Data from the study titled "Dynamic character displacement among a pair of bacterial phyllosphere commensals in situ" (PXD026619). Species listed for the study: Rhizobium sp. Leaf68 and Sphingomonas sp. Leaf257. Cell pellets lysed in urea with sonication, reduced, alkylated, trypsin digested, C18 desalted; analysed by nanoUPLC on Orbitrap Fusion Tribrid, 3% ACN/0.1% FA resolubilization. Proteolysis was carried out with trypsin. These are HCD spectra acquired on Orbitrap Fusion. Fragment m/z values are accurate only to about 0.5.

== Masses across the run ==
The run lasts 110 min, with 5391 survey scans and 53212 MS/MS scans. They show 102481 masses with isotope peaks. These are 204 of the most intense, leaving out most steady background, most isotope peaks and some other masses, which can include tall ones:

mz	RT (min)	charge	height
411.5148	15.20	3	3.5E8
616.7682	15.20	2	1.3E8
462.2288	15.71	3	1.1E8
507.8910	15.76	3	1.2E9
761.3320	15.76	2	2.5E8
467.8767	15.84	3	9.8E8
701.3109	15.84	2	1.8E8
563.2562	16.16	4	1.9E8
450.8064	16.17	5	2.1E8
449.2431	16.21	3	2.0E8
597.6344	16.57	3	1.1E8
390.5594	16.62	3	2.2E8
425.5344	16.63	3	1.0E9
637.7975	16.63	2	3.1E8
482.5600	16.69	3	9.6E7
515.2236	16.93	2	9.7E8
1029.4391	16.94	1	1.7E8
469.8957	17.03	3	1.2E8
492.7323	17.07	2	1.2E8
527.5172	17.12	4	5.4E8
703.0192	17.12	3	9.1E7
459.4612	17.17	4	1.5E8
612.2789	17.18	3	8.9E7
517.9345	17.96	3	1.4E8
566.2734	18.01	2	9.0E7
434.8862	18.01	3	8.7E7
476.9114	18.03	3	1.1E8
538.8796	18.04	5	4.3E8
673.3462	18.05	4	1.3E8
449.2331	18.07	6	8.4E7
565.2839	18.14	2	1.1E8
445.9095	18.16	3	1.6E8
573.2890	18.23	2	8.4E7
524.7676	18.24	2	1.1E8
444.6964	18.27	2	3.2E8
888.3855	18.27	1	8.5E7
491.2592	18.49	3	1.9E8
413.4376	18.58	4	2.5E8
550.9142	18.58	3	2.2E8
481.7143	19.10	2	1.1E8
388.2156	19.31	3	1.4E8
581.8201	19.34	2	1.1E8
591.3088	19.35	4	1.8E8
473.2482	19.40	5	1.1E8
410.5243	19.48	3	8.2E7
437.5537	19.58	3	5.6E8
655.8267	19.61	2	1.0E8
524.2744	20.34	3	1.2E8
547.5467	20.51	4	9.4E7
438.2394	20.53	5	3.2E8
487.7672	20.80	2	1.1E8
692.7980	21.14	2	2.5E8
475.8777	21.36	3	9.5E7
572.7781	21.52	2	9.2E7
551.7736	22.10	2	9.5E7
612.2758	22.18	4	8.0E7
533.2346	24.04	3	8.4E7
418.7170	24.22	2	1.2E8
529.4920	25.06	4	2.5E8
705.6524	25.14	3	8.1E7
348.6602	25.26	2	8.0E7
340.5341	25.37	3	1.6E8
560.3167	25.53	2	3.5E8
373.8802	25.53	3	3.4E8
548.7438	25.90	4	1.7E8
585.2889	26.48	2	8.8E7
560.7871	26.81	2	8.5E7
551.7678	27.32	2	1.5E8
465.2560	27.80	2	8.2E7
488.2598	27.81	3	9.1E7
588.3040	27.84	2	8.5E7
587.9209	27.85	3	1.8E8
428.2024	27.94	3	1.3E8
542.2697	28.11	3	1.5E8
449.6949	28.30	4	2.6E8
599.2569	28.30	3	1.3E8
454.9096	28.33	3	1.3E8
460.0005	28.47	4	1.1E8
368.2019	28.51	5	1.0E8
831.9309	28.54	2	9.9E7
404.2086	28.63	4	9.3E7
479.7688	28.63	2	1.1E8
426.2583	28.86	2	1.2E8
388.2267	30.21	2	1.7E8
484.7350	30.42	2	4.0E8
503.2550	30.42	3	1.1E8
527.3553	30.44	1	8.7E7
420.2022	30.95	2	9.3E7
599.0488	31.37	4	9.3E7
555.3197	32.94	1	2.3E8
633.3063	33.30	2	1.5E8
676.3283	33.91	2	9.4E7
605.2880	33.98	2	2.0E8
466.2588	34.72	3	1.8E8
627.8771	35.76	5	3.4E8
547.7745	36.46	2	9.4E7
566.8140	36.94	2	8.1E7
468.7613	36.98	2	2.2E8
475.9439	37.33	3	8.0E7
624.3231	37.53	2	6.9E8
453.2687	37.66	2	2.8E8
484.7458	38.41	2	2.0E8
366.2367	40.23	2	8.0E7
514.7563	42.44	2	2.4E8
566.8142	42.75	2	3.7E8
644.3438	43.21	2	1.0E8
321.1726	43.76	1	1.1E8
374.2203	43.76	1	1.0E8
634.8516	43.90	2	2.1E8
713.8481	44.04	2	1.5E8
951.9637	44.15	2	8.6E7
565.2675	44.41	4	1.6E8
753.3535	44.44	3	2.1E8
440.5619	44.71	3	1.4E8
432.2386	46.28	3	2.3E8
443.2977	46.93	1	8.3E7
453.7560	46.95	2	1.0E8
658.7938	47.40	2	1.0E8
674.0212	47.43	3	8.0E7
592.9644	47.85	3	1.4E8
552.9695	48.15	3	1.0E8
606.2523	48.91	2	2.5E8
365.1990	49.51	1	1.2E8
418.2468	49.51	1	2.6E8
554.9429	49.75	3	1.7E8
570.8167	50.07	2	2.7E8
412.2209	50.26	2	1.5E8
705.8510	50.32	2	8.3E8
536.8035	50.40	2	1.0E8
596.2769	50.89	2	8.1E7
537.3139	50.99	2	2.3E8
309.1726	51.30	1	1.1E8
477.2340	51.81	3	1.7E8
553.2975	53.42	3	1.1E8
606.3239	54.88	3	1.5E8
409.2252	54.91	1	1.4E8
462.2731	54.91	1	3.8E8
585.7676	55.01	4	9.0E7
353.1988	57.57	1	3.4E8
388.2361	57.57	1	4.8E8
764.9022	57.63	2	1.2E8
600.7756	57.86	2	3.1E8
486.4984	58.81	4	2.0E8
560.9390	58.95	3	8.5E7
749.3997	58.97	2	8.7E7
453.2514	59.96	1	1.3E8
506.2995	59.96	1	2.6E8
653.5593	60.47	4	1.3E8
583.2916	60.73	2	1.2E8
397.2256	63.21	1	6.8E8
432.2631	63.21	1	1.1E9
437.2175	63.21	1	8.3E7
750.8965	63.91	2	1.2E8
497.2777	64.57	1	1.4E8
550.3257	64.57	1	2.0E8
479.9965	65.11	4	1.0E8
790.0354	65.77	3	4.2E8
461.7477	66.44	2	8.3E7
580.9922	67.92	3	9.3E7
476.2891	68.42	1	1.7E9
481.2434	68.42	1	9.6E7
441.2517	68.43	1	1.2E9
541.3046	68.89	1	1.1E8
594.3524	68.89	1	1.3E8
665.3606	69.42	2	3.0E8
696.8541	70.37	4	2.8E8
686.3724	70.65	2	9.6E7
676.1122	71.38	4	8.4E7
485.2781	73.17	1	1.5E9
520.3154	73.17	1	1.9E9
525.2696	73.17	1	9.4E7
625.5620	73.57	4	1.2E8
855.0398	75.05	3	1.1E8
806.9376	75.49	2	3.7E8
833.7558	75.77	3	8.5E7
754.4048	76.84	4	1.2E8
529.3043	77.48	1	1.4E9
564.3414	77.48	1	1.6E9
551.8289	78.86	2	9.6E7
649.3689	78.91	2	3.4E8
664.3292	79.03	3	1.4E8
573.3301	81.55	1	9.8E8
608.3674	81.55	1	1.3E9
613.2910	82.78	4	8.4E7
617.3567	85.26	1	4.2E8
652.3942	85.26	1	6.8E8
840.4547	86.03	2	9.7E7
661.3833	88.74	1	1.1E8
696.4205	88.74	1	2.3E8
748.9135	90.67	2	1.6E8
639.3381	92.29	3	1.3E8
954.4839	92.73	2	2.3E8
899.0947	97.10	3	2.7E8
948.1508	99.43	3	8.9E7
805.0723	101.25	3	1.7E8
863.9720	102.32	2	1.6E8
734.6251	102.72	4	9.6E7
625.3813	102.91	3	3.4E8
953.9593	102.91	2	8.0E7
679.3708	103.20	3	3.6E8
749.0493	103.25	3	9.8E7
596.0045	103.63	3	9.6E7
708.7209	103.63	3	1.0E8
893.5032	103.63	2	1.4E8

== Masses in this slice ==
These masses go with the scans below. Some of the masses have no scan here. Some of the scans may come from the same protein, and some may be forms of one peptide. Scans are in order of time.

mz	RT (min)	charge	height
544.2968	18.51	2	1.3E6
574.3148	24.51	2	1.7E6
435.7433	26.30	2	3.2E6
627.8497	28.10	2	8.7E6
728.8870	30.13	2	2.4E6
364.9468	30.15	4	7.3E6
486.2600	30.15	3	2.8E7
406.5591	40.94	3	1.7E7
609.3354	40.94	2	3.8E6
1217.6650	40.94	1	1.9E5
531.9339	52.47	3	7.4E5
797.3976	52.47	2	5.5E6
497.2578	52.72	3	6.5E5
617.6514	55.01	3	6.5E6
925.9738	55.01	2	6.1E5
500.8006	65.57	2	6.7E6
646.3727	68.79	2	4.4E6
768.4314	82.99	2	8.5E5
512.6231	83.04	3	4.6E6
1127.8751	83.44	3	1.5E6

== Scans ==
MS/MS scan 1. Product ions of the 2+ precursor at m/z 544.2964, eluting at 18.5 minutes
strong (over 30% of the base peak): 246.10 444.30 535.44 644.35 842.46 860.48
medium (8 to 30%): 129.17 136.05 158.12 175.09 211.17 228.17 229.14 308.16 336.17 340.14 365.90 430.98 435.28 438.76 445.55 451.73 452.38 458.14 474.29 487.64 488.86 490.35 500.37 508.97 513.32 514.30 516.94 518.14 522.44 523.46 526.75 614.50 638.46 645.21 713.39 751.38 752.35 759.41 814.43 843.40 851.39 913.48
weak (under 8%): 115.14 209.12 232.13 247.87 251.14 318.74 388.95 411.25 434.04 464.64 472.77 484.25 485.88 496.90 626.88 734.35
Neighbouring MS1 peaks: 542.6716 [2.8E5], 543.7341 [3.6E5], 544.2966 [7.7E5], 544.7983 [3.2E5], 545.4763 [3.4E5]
Peptide call: ARTDGIVEAR
ID confidence: 99%
Annotated peaks: 158.12 (y1-NH3+); 175.09 (y1+); 211.17 (b2-NH3+); 228.17 (b2+); 229.14 (y2-NH3+); 246.10 (y2+); 251.14 (b5++); 430.98 (y8++); 444.30 (b4+); 474.29 (y4+); 484.25 (b5-NH3+); 508.97 (y9++); 535.44 (parent-H2O++); 644.35 (y6+); 645.21 (y6+ isotope); 713.39 (b7+); 759.41 (y7+); 814.43 (a8+); 842.46 (b8+); 860.48 (y8+); 913.48 (b9+)

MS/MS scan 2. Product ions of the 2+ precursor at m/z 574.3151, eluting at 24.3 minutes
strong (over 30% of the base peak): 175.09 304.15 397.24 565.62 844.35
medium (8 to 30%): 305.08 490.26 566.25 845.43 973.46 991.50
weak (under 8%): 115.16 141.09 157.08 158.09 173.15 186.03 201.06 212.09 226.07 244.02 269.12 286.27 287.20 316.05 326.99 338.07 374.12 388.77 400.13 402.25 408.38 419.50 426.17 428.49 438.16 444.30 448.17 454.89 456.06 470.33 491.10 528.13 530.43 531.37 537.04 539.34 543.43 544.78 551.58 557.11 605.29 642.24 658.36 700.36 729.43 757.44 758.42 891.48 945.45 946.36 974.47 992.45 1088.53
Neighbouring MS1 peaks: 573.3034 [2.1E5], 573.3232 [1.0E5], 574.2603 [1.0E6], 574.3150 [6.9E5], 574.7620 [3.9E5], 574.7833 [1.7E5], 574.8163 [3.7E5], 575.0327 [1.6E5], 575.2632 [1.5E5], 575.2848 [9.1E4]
Peptide call: RYQPLVSER
ID confidence: 99%
Annotated peaks: 157.08 (y1-H2O+); 158.09 (y1-NH3+); 175.09 (y1+); 287.20 (y2-NH3+); 304.15 (y2+); 374.12 (y3-NH3+); 448.17 (b3+); 490.26 (y4+); 491.10 (y4+ isotope); 565.62 (parent-H2O++); 566.25 (parent-NH3++); 658.36 (b5+); 700.36 (y6+); 729.43 (a6+); 757.44 (b6+); 758.42 (b6+ isotope); 844.35 (b7+); 845.43 (b7+ isotope); 945.45 (a8+); 973.46 (b8+); 991.50 (y8+); 992.45 (y8+ isotope)

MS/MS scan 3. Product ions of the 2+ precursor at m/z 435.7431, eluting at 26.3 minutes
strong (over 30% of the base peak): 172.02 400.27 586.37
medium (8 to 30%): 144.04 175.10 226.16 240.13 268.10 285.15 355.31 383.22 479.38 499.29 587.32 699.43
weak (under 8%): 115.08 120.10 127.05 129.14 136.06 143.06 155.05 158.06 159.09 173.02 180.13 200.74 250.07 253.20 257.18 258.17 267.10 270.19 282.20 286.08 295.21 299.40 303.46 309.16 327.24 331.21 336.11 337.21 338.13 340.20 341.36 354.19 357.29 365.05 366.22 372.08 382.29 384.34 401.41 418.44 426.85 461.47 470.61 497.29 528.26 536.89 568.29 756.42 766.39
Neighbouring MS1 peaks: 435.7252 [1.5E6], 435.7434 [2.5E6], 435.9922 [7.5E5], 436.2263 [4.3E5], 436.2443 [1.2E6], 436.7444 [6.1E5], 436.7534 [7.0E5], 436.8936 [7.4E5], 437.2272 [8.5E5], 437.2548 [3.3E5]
Peptide call: NGISVPQR
ID confidence: 99%
Annotated peaks: 144.04 (a2+); 155.05 (b2-NH3+); 172.02 (b2+); 175.10 (y1+); 267.10 (b3-H2O+); 268.10 (b3-NH3+); 285.15 (b3+); 354.19 (b4-H2O+); 382.29 (y3-H2O+); 383.22 (y3-NH3+); 384.34 (y3-NH3+ isotope); 400.27 (y3+); 401.41 (y3+ isotope); 426.85 (parent-H2O++); 499.29 (y4+); 586.37 (y5+); 587.32 (y5+ isotope); 699.43 (y6+); 756.42 (y7+)

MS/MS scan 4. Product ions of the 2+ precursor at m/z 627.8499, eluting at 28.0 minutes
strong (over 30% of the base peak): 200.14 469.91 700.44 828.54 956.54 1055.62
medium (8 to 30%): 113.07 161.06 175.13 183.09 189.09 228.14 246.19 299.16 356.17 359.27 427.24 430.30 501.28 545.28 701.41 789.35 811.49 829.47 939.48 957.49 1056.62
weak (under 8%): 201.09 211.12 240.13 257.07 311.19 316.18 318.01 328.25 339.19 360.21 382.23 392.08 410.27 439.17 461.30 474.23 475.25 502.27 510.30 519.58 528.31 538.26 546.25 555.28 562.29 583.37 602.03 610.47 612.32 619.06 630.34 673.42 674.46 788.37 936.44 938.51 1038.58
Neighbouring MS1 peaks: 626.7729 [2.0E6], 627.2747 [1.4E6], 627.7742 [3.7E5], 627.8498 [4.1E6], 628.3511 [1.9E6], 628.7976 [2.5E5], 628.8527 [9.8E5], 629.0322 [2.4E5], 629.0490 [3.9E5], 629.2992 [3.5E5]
Peptide call: AQVQQAQAALAR
ID confidence: 99%
Annotated peaks: 175.13 (y1+); 183.09 (b2-NH3+); 200.14 (b2+); 228.14 (y2-H2O+); 246.19 (y2+); 299.16 (b3+); 359.27 (y3+); 410.27 (b4-NH3+); 427.24 (b4+); 430.30 (y4+); 501.28 (y5+); 502.27 (y5+ isotope); 528.31 (y10++); 538.26 (b5-NH3+); 555.28 (b5+); 612.32 (y6-NH3+); 619.06 (parent-H2O++); 700.44 (y7+); 701.41 (y7+ isotope); 811.49 (y8-NH3+); 828.54 (y8+); 829.47 (y8+ isotope); 938.51 (y9-H2O+); 939.48 (y9-NH3+); 956.54 (y9+); 957.49 (y9+ isotope); 1038.58 (y10-NH3+); 1055.62 (y10+); 1056.62 (y10+ isotope)

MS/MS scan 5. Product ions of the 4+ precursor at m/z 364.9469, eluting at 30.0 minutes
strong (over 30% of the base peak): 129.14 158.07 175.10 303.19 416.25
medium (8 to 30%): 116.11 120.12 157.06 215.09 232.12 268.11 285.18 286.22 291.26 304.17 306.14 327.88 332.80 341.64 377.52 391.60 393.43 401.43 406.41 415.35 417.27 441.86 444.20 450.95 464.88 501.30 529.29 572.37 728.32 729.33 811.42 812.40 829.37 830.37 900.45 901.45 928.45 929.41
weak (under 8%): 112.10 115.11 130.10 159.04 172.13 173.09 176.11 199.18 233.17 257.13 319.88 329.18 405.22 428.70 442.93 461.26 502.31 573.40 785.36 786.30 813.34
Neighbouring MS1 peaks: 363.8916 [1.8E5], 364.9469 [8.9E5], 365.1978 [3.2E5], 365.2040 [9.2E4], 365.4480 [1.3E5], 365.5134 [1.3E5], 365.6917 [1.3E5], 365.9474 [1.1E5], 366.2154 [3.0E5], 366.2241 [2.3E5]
Peptide call: FHDRGDTVIIAGR
ID confidence: 99%
Annotated peaks: 120.12 (immonium F); 157.06 (y1-H2O+); 158.07 (y1-NH3+); 175.10 (y1+); 215.09 (y2-NH3+); 232.12 (y2+); 257.13 (a2+); 285.18 (b2+ or y3-H2O+); 303.19 (y3+); 406.41 (b7-H2O++); 415.35 (b7++); 416.25 (y4+); 417.27 (y4+ isotope); 464.88 (b8++); 529.29 (y5+); 728.32 (b6+); 829.37 (b7+); 901.45 (y9+); 928.45 (b8+)

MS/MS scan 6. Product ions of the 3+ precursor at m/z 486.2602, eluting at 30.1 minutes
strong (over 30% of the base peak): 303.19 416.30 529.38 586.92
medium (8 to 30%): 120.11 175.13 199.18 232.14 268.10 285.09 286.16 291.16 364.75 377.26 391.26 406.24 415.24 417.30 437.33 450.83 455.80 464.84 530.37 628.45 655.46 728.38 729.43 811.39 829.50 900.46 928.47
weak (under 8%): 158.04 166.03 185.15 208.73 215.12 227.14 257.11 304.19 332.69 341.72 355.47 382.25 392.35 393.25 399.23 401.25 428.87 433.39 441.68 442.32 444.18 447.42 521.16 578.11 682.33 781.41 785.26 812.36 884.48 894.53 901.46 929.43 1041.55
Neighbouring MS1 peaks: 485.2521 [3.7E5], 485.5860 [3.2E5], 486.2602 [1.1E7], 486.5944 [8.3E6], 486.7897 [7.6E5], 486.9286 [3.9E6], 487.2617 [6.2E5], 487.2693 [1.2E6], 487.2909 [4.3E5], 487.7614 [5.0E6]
Same neutral mass as scan 5, in a different charge state and at about the same time. Shared peaks include scan 5's b7++, b8+, b8++, y1+, y2+, y3+, y4+ and y5+.
Peptide call: FHDRGDTVIIAGR
ID confidence: 99%
Annotated peaks: 120.11 (immonium F); 175.13 (y1+); 208.73 (y4++); 215.12 (y2-NH3+); 232.14 (y2+); 257.11 (a2+); 285.09 (b2+); 303.19 (y3+); 364.75 (b6++); 382.25 (b3-H2O+); 399.23 (y4-NH3+); 406.24 (b7-H2O++); 415.24 (b7++); 416.30 (y4+); 417.30 (y4+ isotope); 437.33 (y12+++); 442.32 (y9-H2O++); 455.80 (b8-H2O++); 464.84 (b8++); 529.38 (y5+); 530.37 (y5+ isotope); 586.92 (y11++); 628.45 (y6+); 655.46 (y12++); 728.38 (b6+); 811.39 (b7-H2O+); 829.50 (b7+); 884.48 (y9-NH3+); 928.47 (b8+); 929.43 (b8+ isotope); 1041.55 (b9+)

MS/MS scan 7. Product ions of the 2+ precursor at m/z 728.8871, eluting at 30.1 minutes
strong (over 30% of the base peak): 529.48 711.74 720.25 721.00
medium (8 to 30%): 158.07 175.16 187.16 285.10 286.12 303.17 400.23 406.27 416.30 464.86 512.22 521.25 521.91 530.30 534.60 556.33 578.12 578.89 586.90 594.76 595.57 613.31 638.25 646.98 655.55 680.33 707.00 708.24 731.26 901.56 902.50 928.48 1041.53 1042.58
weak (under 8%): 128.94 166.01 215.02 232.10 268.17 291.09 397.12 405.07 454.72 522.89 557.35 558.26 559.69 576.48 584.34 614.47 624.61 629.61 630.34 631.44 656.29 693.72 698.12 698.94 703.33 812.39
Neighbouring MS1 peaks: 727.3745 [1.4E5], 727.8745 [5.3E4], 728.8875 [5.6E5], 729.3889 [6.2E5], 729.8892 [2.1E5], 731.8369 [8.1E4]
The same neutral mass as scan 6, at another charge and at about the same time. The peaks in common include that scan's b8++, b9+, y1+, y2+, y3+, y4+, y11++ and y12++.
Peptide call: FHDRGDTVIIAGR
ID confidence: 99%
Annotated peaks: 158.07 (y1-NH3+); 175.16 (y1+); 232.10 (y2+); 268.17 (b2-NH3+); 285.10 (b2+); 303.17 (y3+); 400.23 (b3+); 416.30 (y4+); 464.86 (b8++); 521.25 (b9++); 529.48 (y5+ or y10++); 556.33 (b4+); 586.90 (y11++); 613.31 (b5+); 655.55 (y12++); 720.25 (parent-H2O++); 812.39 (b7-NH3+); 901.56 (y9+); 902.50 (y9+ isotope); 928.48 (b8+); 1041.53 (b9+); 1042.58 (b9+ isotope)

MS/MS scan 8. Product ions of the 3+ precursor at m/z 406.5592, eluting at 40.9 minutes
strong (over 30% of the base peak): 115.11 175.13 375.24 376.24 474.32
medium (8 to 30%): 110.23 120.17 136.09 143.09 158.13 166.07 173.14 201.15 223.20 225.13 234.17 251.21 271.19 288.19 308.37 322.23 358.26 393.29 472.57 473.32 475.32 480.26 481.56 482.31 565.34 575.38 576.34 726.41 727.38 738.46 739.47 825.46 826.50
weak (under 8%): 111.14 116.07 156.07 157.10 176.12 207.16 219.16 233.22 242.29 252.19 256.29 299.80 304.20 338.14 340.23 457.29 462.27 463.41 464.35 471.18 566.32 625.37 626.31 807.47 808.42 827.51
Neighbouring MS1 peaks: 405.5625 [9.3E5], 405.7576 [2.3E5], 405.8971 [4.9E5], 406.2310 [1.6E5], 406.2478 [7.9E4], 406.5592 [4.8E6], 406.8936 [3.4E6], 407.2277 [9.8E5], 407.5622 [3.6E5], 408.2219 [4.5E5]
Peptide call: AAIHSYTVSLR
ID confidence: 99%
Annotated peaks: 110.23 (immonium H); 115.11 (a2+); 136.09 (immonium Y); 143.09 (b2+); 157.10 (y1-H2O+); 158.13 (y1-NH3+); 175.13 (y1+); 256.29 (b3+); 271.19 (y2-NH3+); 288.19 (y2+); 322.23 (b6++); 358.26 (y3-NH3+); 375.24 (y3+); 376.24 (y3+ isotope); 393.29 (b4+); 462.27 (b5-H2O+); 474.32 (y4+); 475.32 (y4+ isotope); 480.26 (b5+); 575.38 (y5+); 625.37 (b6-H2O+); 726.41 (b7-H2O+); 738.46 (y6+); 807.47 (y7-H2O+); 825.46 (y7+)

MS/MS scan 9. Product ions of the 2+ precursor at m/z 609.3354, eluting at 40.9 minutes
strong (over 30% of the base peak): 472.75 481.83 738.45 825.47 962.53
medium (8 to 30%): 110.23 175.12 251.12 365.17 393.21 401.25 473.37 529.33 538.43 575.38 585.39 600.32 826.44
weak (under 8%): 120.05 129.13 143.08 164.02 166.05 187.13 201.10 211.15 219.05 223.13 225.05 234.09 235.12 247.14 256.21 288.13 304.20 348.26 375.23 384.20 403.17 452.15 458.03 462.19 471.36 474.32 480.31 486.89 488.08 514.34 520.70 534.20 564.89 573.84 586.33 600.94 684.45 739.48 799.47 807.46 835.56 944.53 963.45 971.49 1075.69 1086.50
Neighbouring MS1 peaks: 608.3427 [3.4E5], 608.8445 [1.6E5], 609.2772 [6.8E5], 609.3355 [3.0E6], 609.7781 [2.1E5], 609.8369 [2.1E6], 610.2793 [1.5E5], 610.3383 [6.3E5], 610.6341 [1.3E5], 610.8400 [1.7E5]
Same neutral mass as scan 8, at another charge and at about the same time. Recurring here: that scan's b3+, b4+, b5+, y1+, y4+, y5+, y6+ and y7+.
Peptide call: AAIHSYTVSLR
ID confidence: 99%
Annotated peaks: 110.23 (immonium H); 143.08 (b2+); 175.12 (y1+); 256.21 (b3+); 365.17 (a4+); 393.21 (b4+); 462.19 (b5-H2O+); 472.75 (y8-H2O++); 474.32 (y4+); 480.31 (b5+); 481.83 (y8++); 529.33 (y9-H2O++); 538.43 (y9++); 573.84 (y10++); 575.38 (y5+); 600.32 (parent-H2O++); 738.45 (y6+); 739.48 (y6+ isotope); 807.46 (y7-H2O+); 825.47 (y7+); 826.44 (y7+ isotope); 944.53 (y8-H2O+); 962.53 (y8+); 963.45 (y8+ isotope); 1075.69 (y9+)

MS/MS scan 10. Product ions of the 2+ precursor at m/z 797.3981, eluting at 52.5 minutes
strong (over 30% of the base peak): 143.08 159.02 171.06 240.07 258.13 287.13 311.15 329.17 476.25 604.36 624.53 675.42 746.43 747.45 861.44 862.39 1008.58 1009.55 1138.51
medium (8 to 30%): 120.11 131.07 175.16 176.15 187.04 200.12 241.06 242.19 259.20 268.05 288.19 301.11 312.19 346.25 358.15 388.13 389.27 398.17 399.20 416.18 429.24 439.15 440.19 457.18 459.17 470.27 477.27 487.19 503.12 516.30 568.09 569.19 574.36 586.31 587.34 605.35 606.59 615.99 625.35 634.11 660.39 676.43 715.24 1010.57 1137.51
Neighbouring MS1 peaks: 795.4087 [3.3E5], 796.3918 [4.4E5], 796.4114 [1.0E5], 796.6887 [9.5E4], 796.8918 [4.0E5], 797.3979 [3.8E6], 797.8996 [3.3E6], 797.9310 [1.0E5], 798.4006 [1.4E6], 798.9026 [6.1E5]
Peptide call: AVSAQEFDAAQSTLR
ID confidence: 99%
Annotated peaks: 120.11 (immonium F); 143.08 (a2+); 171.06 (b2+); 175.16 (y1+); 240.07 (b3-H2O+); 258.13 (b3+); 288.19 (y2+); 301.11 (a4+); 311.15 (b4-H2O+); 329.17 (b4+); 389.27 (y3+); 429.24 (a5+); 439.15 (b5-H2O+); 440.19 (b5-NH3+); 457.18 (b5+); 476.25 (y4+); 477.27 (y4+ isotope); 569.19 (b6-NH3+ or y10++); 586.31 (b6+); 604.36 (y5+); 605.35 (y5+ isotope); 675.42 (y6+); 676.43 (y6+ isotope); 715.24 (b7-H2O+); 746.43 (y7+); 747.45 (y7+ isotope); 861.44 (y8+); 862.39 (y8+ isotope); 1008.58 (y9+); 1137.51 (y10+)

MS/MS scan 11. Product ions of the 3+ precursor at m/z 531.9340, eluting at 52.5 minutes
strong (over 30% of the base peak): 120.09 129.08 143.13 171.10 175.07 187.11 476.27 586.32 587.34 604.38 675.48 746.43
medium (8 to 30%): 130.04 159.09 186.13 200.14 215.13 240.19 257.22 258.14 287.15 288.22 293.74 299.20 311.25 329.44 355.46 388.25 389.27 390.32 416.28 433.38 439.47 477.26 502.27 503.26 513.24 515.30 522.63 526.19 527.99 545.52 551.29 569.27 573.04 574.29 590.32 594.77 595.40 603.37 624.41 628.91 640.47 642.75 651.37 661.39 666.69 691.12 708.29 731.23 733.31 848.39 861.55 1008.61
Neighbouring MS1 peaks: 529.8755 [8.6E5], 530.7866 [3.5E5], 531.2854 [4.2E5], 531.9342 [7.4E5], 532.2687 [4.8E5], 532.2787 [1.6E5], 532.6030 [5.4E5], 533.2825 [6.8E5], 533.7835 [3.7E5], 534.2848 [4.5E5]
The same neutral mass as scan 10, at another charge and at about the same time. Recurring here: scan 10's y2+, y3+, y4+, y5+, y6+, y7+, y8+ and y9+.
Peptide call: AVSAQEFDAAQSTLR
ID confidence: 99%
Annotated peaks: 120.09 (immonium F); 143.13 (a2+); 171.10 (b2+); 175.07 (y1+); 240.19 (b3-H2O+); 258.14 (b3+); 288.22 (y2+); 389.27 (y3+); 476.27 (y4+); 477.26 (y4+ isotope); 526.19 (parent-H2O+++); 569.27 (y10++ or b6-NH3+); 586.32 (b6+); 603.37 (b12++); 604.38 (y5+); 675.48 (y6+); 733.31 (b7+); 746.43 (y7+); 848.39 (b8+); 861.55 (y8+); 1008.61 (y9+)

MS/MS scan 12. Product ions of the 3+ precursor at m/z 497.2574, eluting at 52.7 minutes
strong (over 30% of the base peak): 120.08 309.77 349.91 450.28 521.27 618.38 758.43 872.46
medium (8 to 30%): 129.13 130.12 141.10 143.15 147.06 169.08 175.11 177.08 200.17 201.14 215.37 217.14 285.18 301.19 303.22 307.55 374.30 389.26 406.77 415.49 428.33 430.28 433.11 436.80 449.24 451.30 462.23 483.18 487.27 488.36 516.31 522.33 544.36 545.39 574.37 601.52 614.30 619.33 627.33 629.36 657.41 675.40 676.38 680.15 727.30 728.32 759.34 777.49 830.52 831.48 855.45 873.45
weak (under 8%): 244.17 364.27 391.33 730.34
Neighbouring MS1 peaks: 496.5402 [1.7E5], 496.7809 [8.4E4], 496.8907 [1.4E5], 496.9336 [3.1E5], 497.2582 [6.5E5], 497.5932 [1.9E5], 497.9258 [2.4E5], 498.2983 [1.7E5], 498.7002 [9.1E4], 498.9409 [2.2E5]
Peptide call: not identified

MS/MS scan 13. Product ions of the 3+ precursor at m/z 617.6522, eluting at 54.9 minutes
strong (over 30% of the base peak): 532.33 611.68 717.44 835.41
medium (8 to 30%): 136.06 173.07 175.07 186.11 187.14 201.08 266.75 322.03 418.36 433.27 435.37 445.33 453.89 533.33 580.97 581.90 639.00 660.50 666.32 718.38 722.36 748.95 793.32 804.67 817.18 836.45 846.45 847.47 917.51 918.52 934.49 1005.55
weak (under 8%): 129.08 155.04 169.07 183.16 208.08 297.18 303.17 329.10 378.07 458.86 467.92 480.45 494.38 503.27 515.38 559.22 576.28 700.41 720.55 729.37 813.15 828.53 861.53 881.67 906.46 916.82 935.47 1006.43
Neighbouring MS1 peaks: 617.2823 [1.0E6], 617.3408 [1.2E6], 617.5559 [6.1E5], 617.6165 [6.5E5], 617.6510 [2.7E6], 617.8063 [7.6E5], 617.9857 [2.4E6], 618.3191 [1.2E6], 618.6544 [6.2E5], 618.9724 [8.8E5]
Peptide call: LYREGTDVAEGQPLFR
ID confidence: 99%
Annotated peaks: 136.06 (immonium Y); 175.07 (y1+); 266.75 (y4++); 418.36 (b7++); 433.27 (b3+); 435.37 (y3+); 467.92 (b8++); 494.38 (b9-H2O++); 503.27 (b9++); 515.38 (y4-NH3+); 532.33 (y4+); 533.33 (y4+ isotope); 611.68 (parent-H2O+++); 660.50 (y5+ or b12++); 717.44 (y6+); 718.38 (y6+ isotope); 828.53 (y7-H2O+); 835.41 (b7+); 836.45 (b7+ isotope); 846.45 (y7+); 847.47 (y7+ isotope); 917.51 (y8+); 918.52 (y8+ isotope); 934.49 (b8+); 935.47 (b8+ isotope); 1005.55 (b9+); 1006.43 (b9+ isotope)

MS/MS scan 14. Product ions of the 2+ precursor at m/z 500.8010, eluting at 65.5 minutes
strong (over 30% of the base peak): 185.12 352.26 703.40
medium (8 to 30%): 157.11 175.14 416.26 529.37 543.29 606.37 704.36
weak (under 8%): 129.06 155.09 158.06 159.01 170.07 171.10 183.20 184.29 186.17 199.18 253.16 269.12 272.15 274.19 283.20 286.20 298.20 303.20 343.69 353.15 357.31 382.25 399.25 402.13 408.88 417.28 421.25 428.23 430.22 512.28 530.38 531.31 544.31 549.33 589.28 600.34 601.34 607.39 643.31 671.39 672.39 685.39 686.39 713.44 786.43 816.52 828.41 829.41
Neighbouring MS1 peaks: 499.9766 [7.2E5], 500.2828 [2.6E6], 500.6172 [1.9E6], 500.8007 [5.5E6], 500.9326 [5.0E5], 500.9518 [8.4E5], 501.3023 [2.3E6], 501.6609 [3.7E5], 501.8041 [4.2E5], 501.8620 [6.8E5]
Peptide call: ALLPGQFVR
ID confidence: 99%
Annotated peaks: 157.11 (a2+ or y1-H2O+); 175.14 (y1+); 185.12 (b2+); 298.20 (b3+); 352.26 (y6++); 408.88 (y7++); 421.25 (y3+); 549.33 (y4+); 606.37 (y5+); 607.39 (y5+ isotope); 686.39 (y6-NH3+); 703.40 (y6+); 704.36 (y6+ isotope); 816.52 (y7+)

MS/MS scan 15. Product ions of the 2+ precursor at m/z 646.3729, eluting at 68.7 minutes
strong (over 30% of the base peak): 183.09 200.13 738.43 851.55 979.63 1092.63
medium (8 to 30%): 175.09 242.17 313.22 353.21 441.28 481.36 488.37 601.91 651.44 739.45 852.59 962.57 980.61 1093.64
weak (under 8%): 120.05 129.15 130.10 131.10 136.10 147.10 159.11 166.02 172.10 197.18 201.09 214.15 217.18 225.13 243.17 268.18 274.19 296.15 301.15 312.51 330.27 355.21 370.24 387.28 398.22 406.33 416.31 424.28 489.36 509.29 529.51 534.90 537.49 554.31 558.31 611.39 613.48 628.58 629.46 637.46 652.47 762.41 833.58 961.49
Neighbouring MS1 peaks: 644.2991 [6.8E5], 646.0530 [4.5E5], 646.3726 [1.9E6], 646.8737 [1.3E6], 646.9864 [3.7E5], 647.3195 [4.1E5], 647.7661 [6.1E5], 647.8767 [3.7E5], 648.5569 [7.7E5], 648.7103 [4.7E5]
Peptide call: AQLQLSYTIVR
ID confidence: 99%
Annotated peaks: 136.10 (immonium Y); 172.10 (a2+); 175.09 (y1+); 183.09 (b2-NH3+); 200.13 (b2+); 274.19 (y2+); 296.15 (b3-NH3+); 313.22 (b3+); 387.28 (y3+); 424.28 (b4-NH3+); 441.28 (b4+); 481.36 (y8-H2O++); 488.37 (y4+); 489.36 (y4+ isotope); 554.31 (b5+); 601.91 (y10-H2O++); 637.46 (parent-H2O++); 651.44 (y5+); 652.47 (y5+ isotope); 738.43 (y6+); 739.45 (y6+ isotope); 833.58 (y7-H2O+); 851.55 (y7+); 852.59 (y7+ isotope); 961.49 (y8-H2O+); 962.57 (y8-NH3+); 979.63 (y8+); 980.61 (y8+ isotope); 1092.63 (y9+); 1093.64 (y9+ isotope)

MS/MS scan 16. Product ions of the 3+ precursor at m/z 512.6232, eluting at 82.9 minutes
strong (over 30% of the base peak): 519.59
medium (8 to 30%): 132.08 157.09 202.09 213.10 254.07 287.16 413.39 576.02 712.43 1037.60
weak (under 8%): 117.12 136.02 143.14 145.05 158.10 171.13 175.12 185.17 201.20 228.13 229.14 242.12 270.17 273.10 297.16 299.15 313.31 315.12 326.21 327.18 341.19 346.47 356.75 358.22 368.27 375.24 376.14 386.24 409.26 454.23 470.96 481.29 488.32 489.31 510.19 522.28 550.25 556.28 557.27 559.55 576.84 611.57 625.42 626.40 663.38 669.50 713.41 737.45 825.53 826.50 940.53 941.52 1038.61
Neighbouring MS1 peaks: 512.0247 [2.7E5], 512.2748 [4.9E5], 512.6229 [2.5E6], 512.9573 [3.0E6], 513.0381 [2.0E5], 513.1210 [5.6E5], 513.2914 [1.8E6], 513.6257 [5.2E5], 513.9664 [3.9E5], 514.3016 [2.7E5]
Peptide call: SGGLALPDLSHITVR
ID confidence: 99%
Annotated peaks: 117.12 (a2+); 145.05 (b2+); 157.09 (y1-H2O+); 175.12 (y1+); 202.09 (b3+); 287.16 (a4+); 313.31 (y5++); 315.12 (b4+); 368.27 (b5-H2O+); 375.24 (y3+); 376.14 (y3+ isotope); 386.24 (b5+); 413.39 (y7++); 470.96 (y8++); 488.32 (y4+); 489.31 (y4+ isotope); 519.59 (y9++); 576.02 (y10++); 611.57 (y11++); 625.42 (y5+); 626.40 (y5+ isotope); 712.43 (y6+); 713.41 (y6+ isotope); 825.53 (y7+); 826.50 (y7+ isotope); 940.53 (y8+); 941.52 (y8+ isotope); 1037.60 (y9+); 1038.61 (y9+ isotope)

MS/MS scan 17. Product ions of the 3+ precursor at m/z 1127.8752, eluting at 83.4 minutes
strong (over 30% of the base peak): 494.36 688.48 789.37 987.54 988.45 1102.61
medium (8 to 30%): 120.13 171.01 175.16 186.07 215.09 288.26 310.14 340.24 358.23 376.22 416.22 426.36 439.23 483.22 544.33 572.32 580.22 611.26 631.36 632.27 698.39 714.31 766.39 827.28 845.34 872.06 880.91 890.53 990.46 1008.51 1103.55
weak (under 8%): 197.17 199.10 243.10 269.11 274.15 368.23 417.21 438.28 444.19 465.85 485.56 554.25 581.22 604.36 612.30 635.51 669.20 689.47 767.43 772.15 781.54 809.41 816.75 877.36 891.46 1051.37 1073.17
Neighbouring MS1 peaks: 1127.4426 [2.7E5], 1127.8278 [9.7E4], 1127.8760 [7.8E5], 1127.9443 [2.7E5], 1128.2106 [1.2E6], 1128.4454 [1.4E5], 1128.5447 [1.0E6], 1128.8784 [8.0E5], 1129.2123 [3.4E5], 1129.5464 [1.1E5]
Peptide call: LTLEDGSEYGPTGQLDFAGQTVDPTTGSQQLR
ID confidence: 90%
Annotated peaks: 120.13 (immonium F); 175.16 (y1+); 197.17 (b2-H2O+); 215.09 (b2+); 288.26 (y2+); 310.14 (b3-H2O+); 416.22 (y3+); 417.21 (y3+ isotope); 439.23 (b4-H2O+); 494.36 (y9++); 544.33 (y4+); 554.25 (b5-H2O+); 572.32 (b5+); 611.26 (b6-H2O+); 631.36 (y5+); 688.48 (y6+); 689.47 (y6+ isotope); 698.39 (b7-H2O+); 789.37 (y7+); 845.34 (b8+); 890.53 (y8+); 891.46 (y8+ isotope); 987.54 (y9+); 988.45 (y9+ isotope); 990.46 (b9-H2O+); 1008.51 (b9+); 1102.61 (y10+); 1103.55 (y10+ isotope)

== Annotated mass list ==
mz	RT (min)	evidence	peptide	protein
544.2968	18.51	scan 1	ARTDGIVEAR	Efflux RND transporter periplasmic adaptor subunit (A0ABU5LKP7)
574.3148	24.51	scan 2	RYQPLVSER	Efflux RND transporter periplasmic adaptor subunit (A0ABU5LKP7)
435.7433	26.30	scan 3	NGISVPQR	Efflux RND transporter periplasmic adaptor subunit (A0ABU5LKP7)
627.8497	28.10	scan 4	AQVQQAQAALAR	Efflux RND transporter periplasmic adaptor subunit (A0ABU5LKP7)
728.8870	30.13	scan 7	FHDRGDTVIIAGR	SDR family oxidoreductase (A0ABU5LPI8)
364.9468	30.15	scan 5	FHDRGDTVIIAGR	SDR family oxidoreductase (A0ABU5LPI8)
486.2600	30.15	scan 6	FHDRGDTVIIAGR	SDR family oxidoreductase (A0ABU5LPI8)
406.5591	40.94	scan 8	AAIHSYTVSLR	SDR family oxidoreductase (A0ABU5LPI8)
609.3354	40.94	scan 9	AAIHSYTVSLR	SDR family oxidoreductase (A0ABU5LPI8)
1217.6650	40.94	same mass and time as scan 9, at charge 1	AAIHSYTVSLR	SDR family oxidoreductase (A0ABU5LPI8)
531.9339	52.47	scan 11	AVSAQEFDAAQSTLR	Efflux RND transporter periplasmic adaptor subunit (A0ABU5LKP7)
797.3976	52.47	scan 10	AVSAQEFDAAQSTLR	Efflux RND transporter periplasmic adaptor subunit (A0ABU5LKP7)
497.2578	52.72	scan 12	unknown	-
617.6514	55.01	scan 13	LYREGTDVAEGQPLFR	Efflux RND transporter periplasmic adaptor subunit (A0ABU5LKP7)
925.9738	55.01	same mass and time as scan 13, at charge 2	LYREGTDVAEGQPLFR	Efflux RND transporter periplasmic adaptor subunit (A0ABU5LKP7)
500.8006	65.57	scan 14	ALLPGQFVR	Efflux RND transporter periplasmic adaptor subunit (A0ABU5LKP7)
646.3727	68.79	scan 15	AQLQLSYTIVR	Efflux RND transporter periplasmic adaptor subunit (A0ABU5LKP7)
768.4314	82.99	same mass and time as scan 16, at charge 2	SGGLALPDLSHITVR	Efflux RND transporter periplasmic adaptor subunit (A0ABU5LKP7)
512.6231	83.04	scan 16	SGGLALPDLSHITVR	Efflux RND transporter periplasmic adaptor subunit (A0ABU5LKP7)
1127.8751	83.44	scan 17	LTLEDGSEYGPTGQLDFAGQTVDPTTGSQQLR	Efflux RND transporter periplasmic adaptor subunit (A0ABU5LKP7)

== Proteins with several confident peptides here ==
- Scans 1, 2, 3, 4, 10, 11, 13, 14, 15, 16 and 17: 10 peptides of Efflux RND transporter periplasmic adaptor subunit (N4G62_00445, A0ABU5LKP7, Sphingomonas sanguinis). These scans cover residues 67-92, 100-111, 125-148, 164-174, 229-275, 284-292 and 302-309 of its 395 residues.
- Scans 5, 6, 7, 8 and 9: 2 peptides of SDR family oxidoreductase (N4G62_07385, A0ABU5LPI8, Sphingomonas sanguinis). These scans cover residues 25-37 and 156-166 of its 262 residues.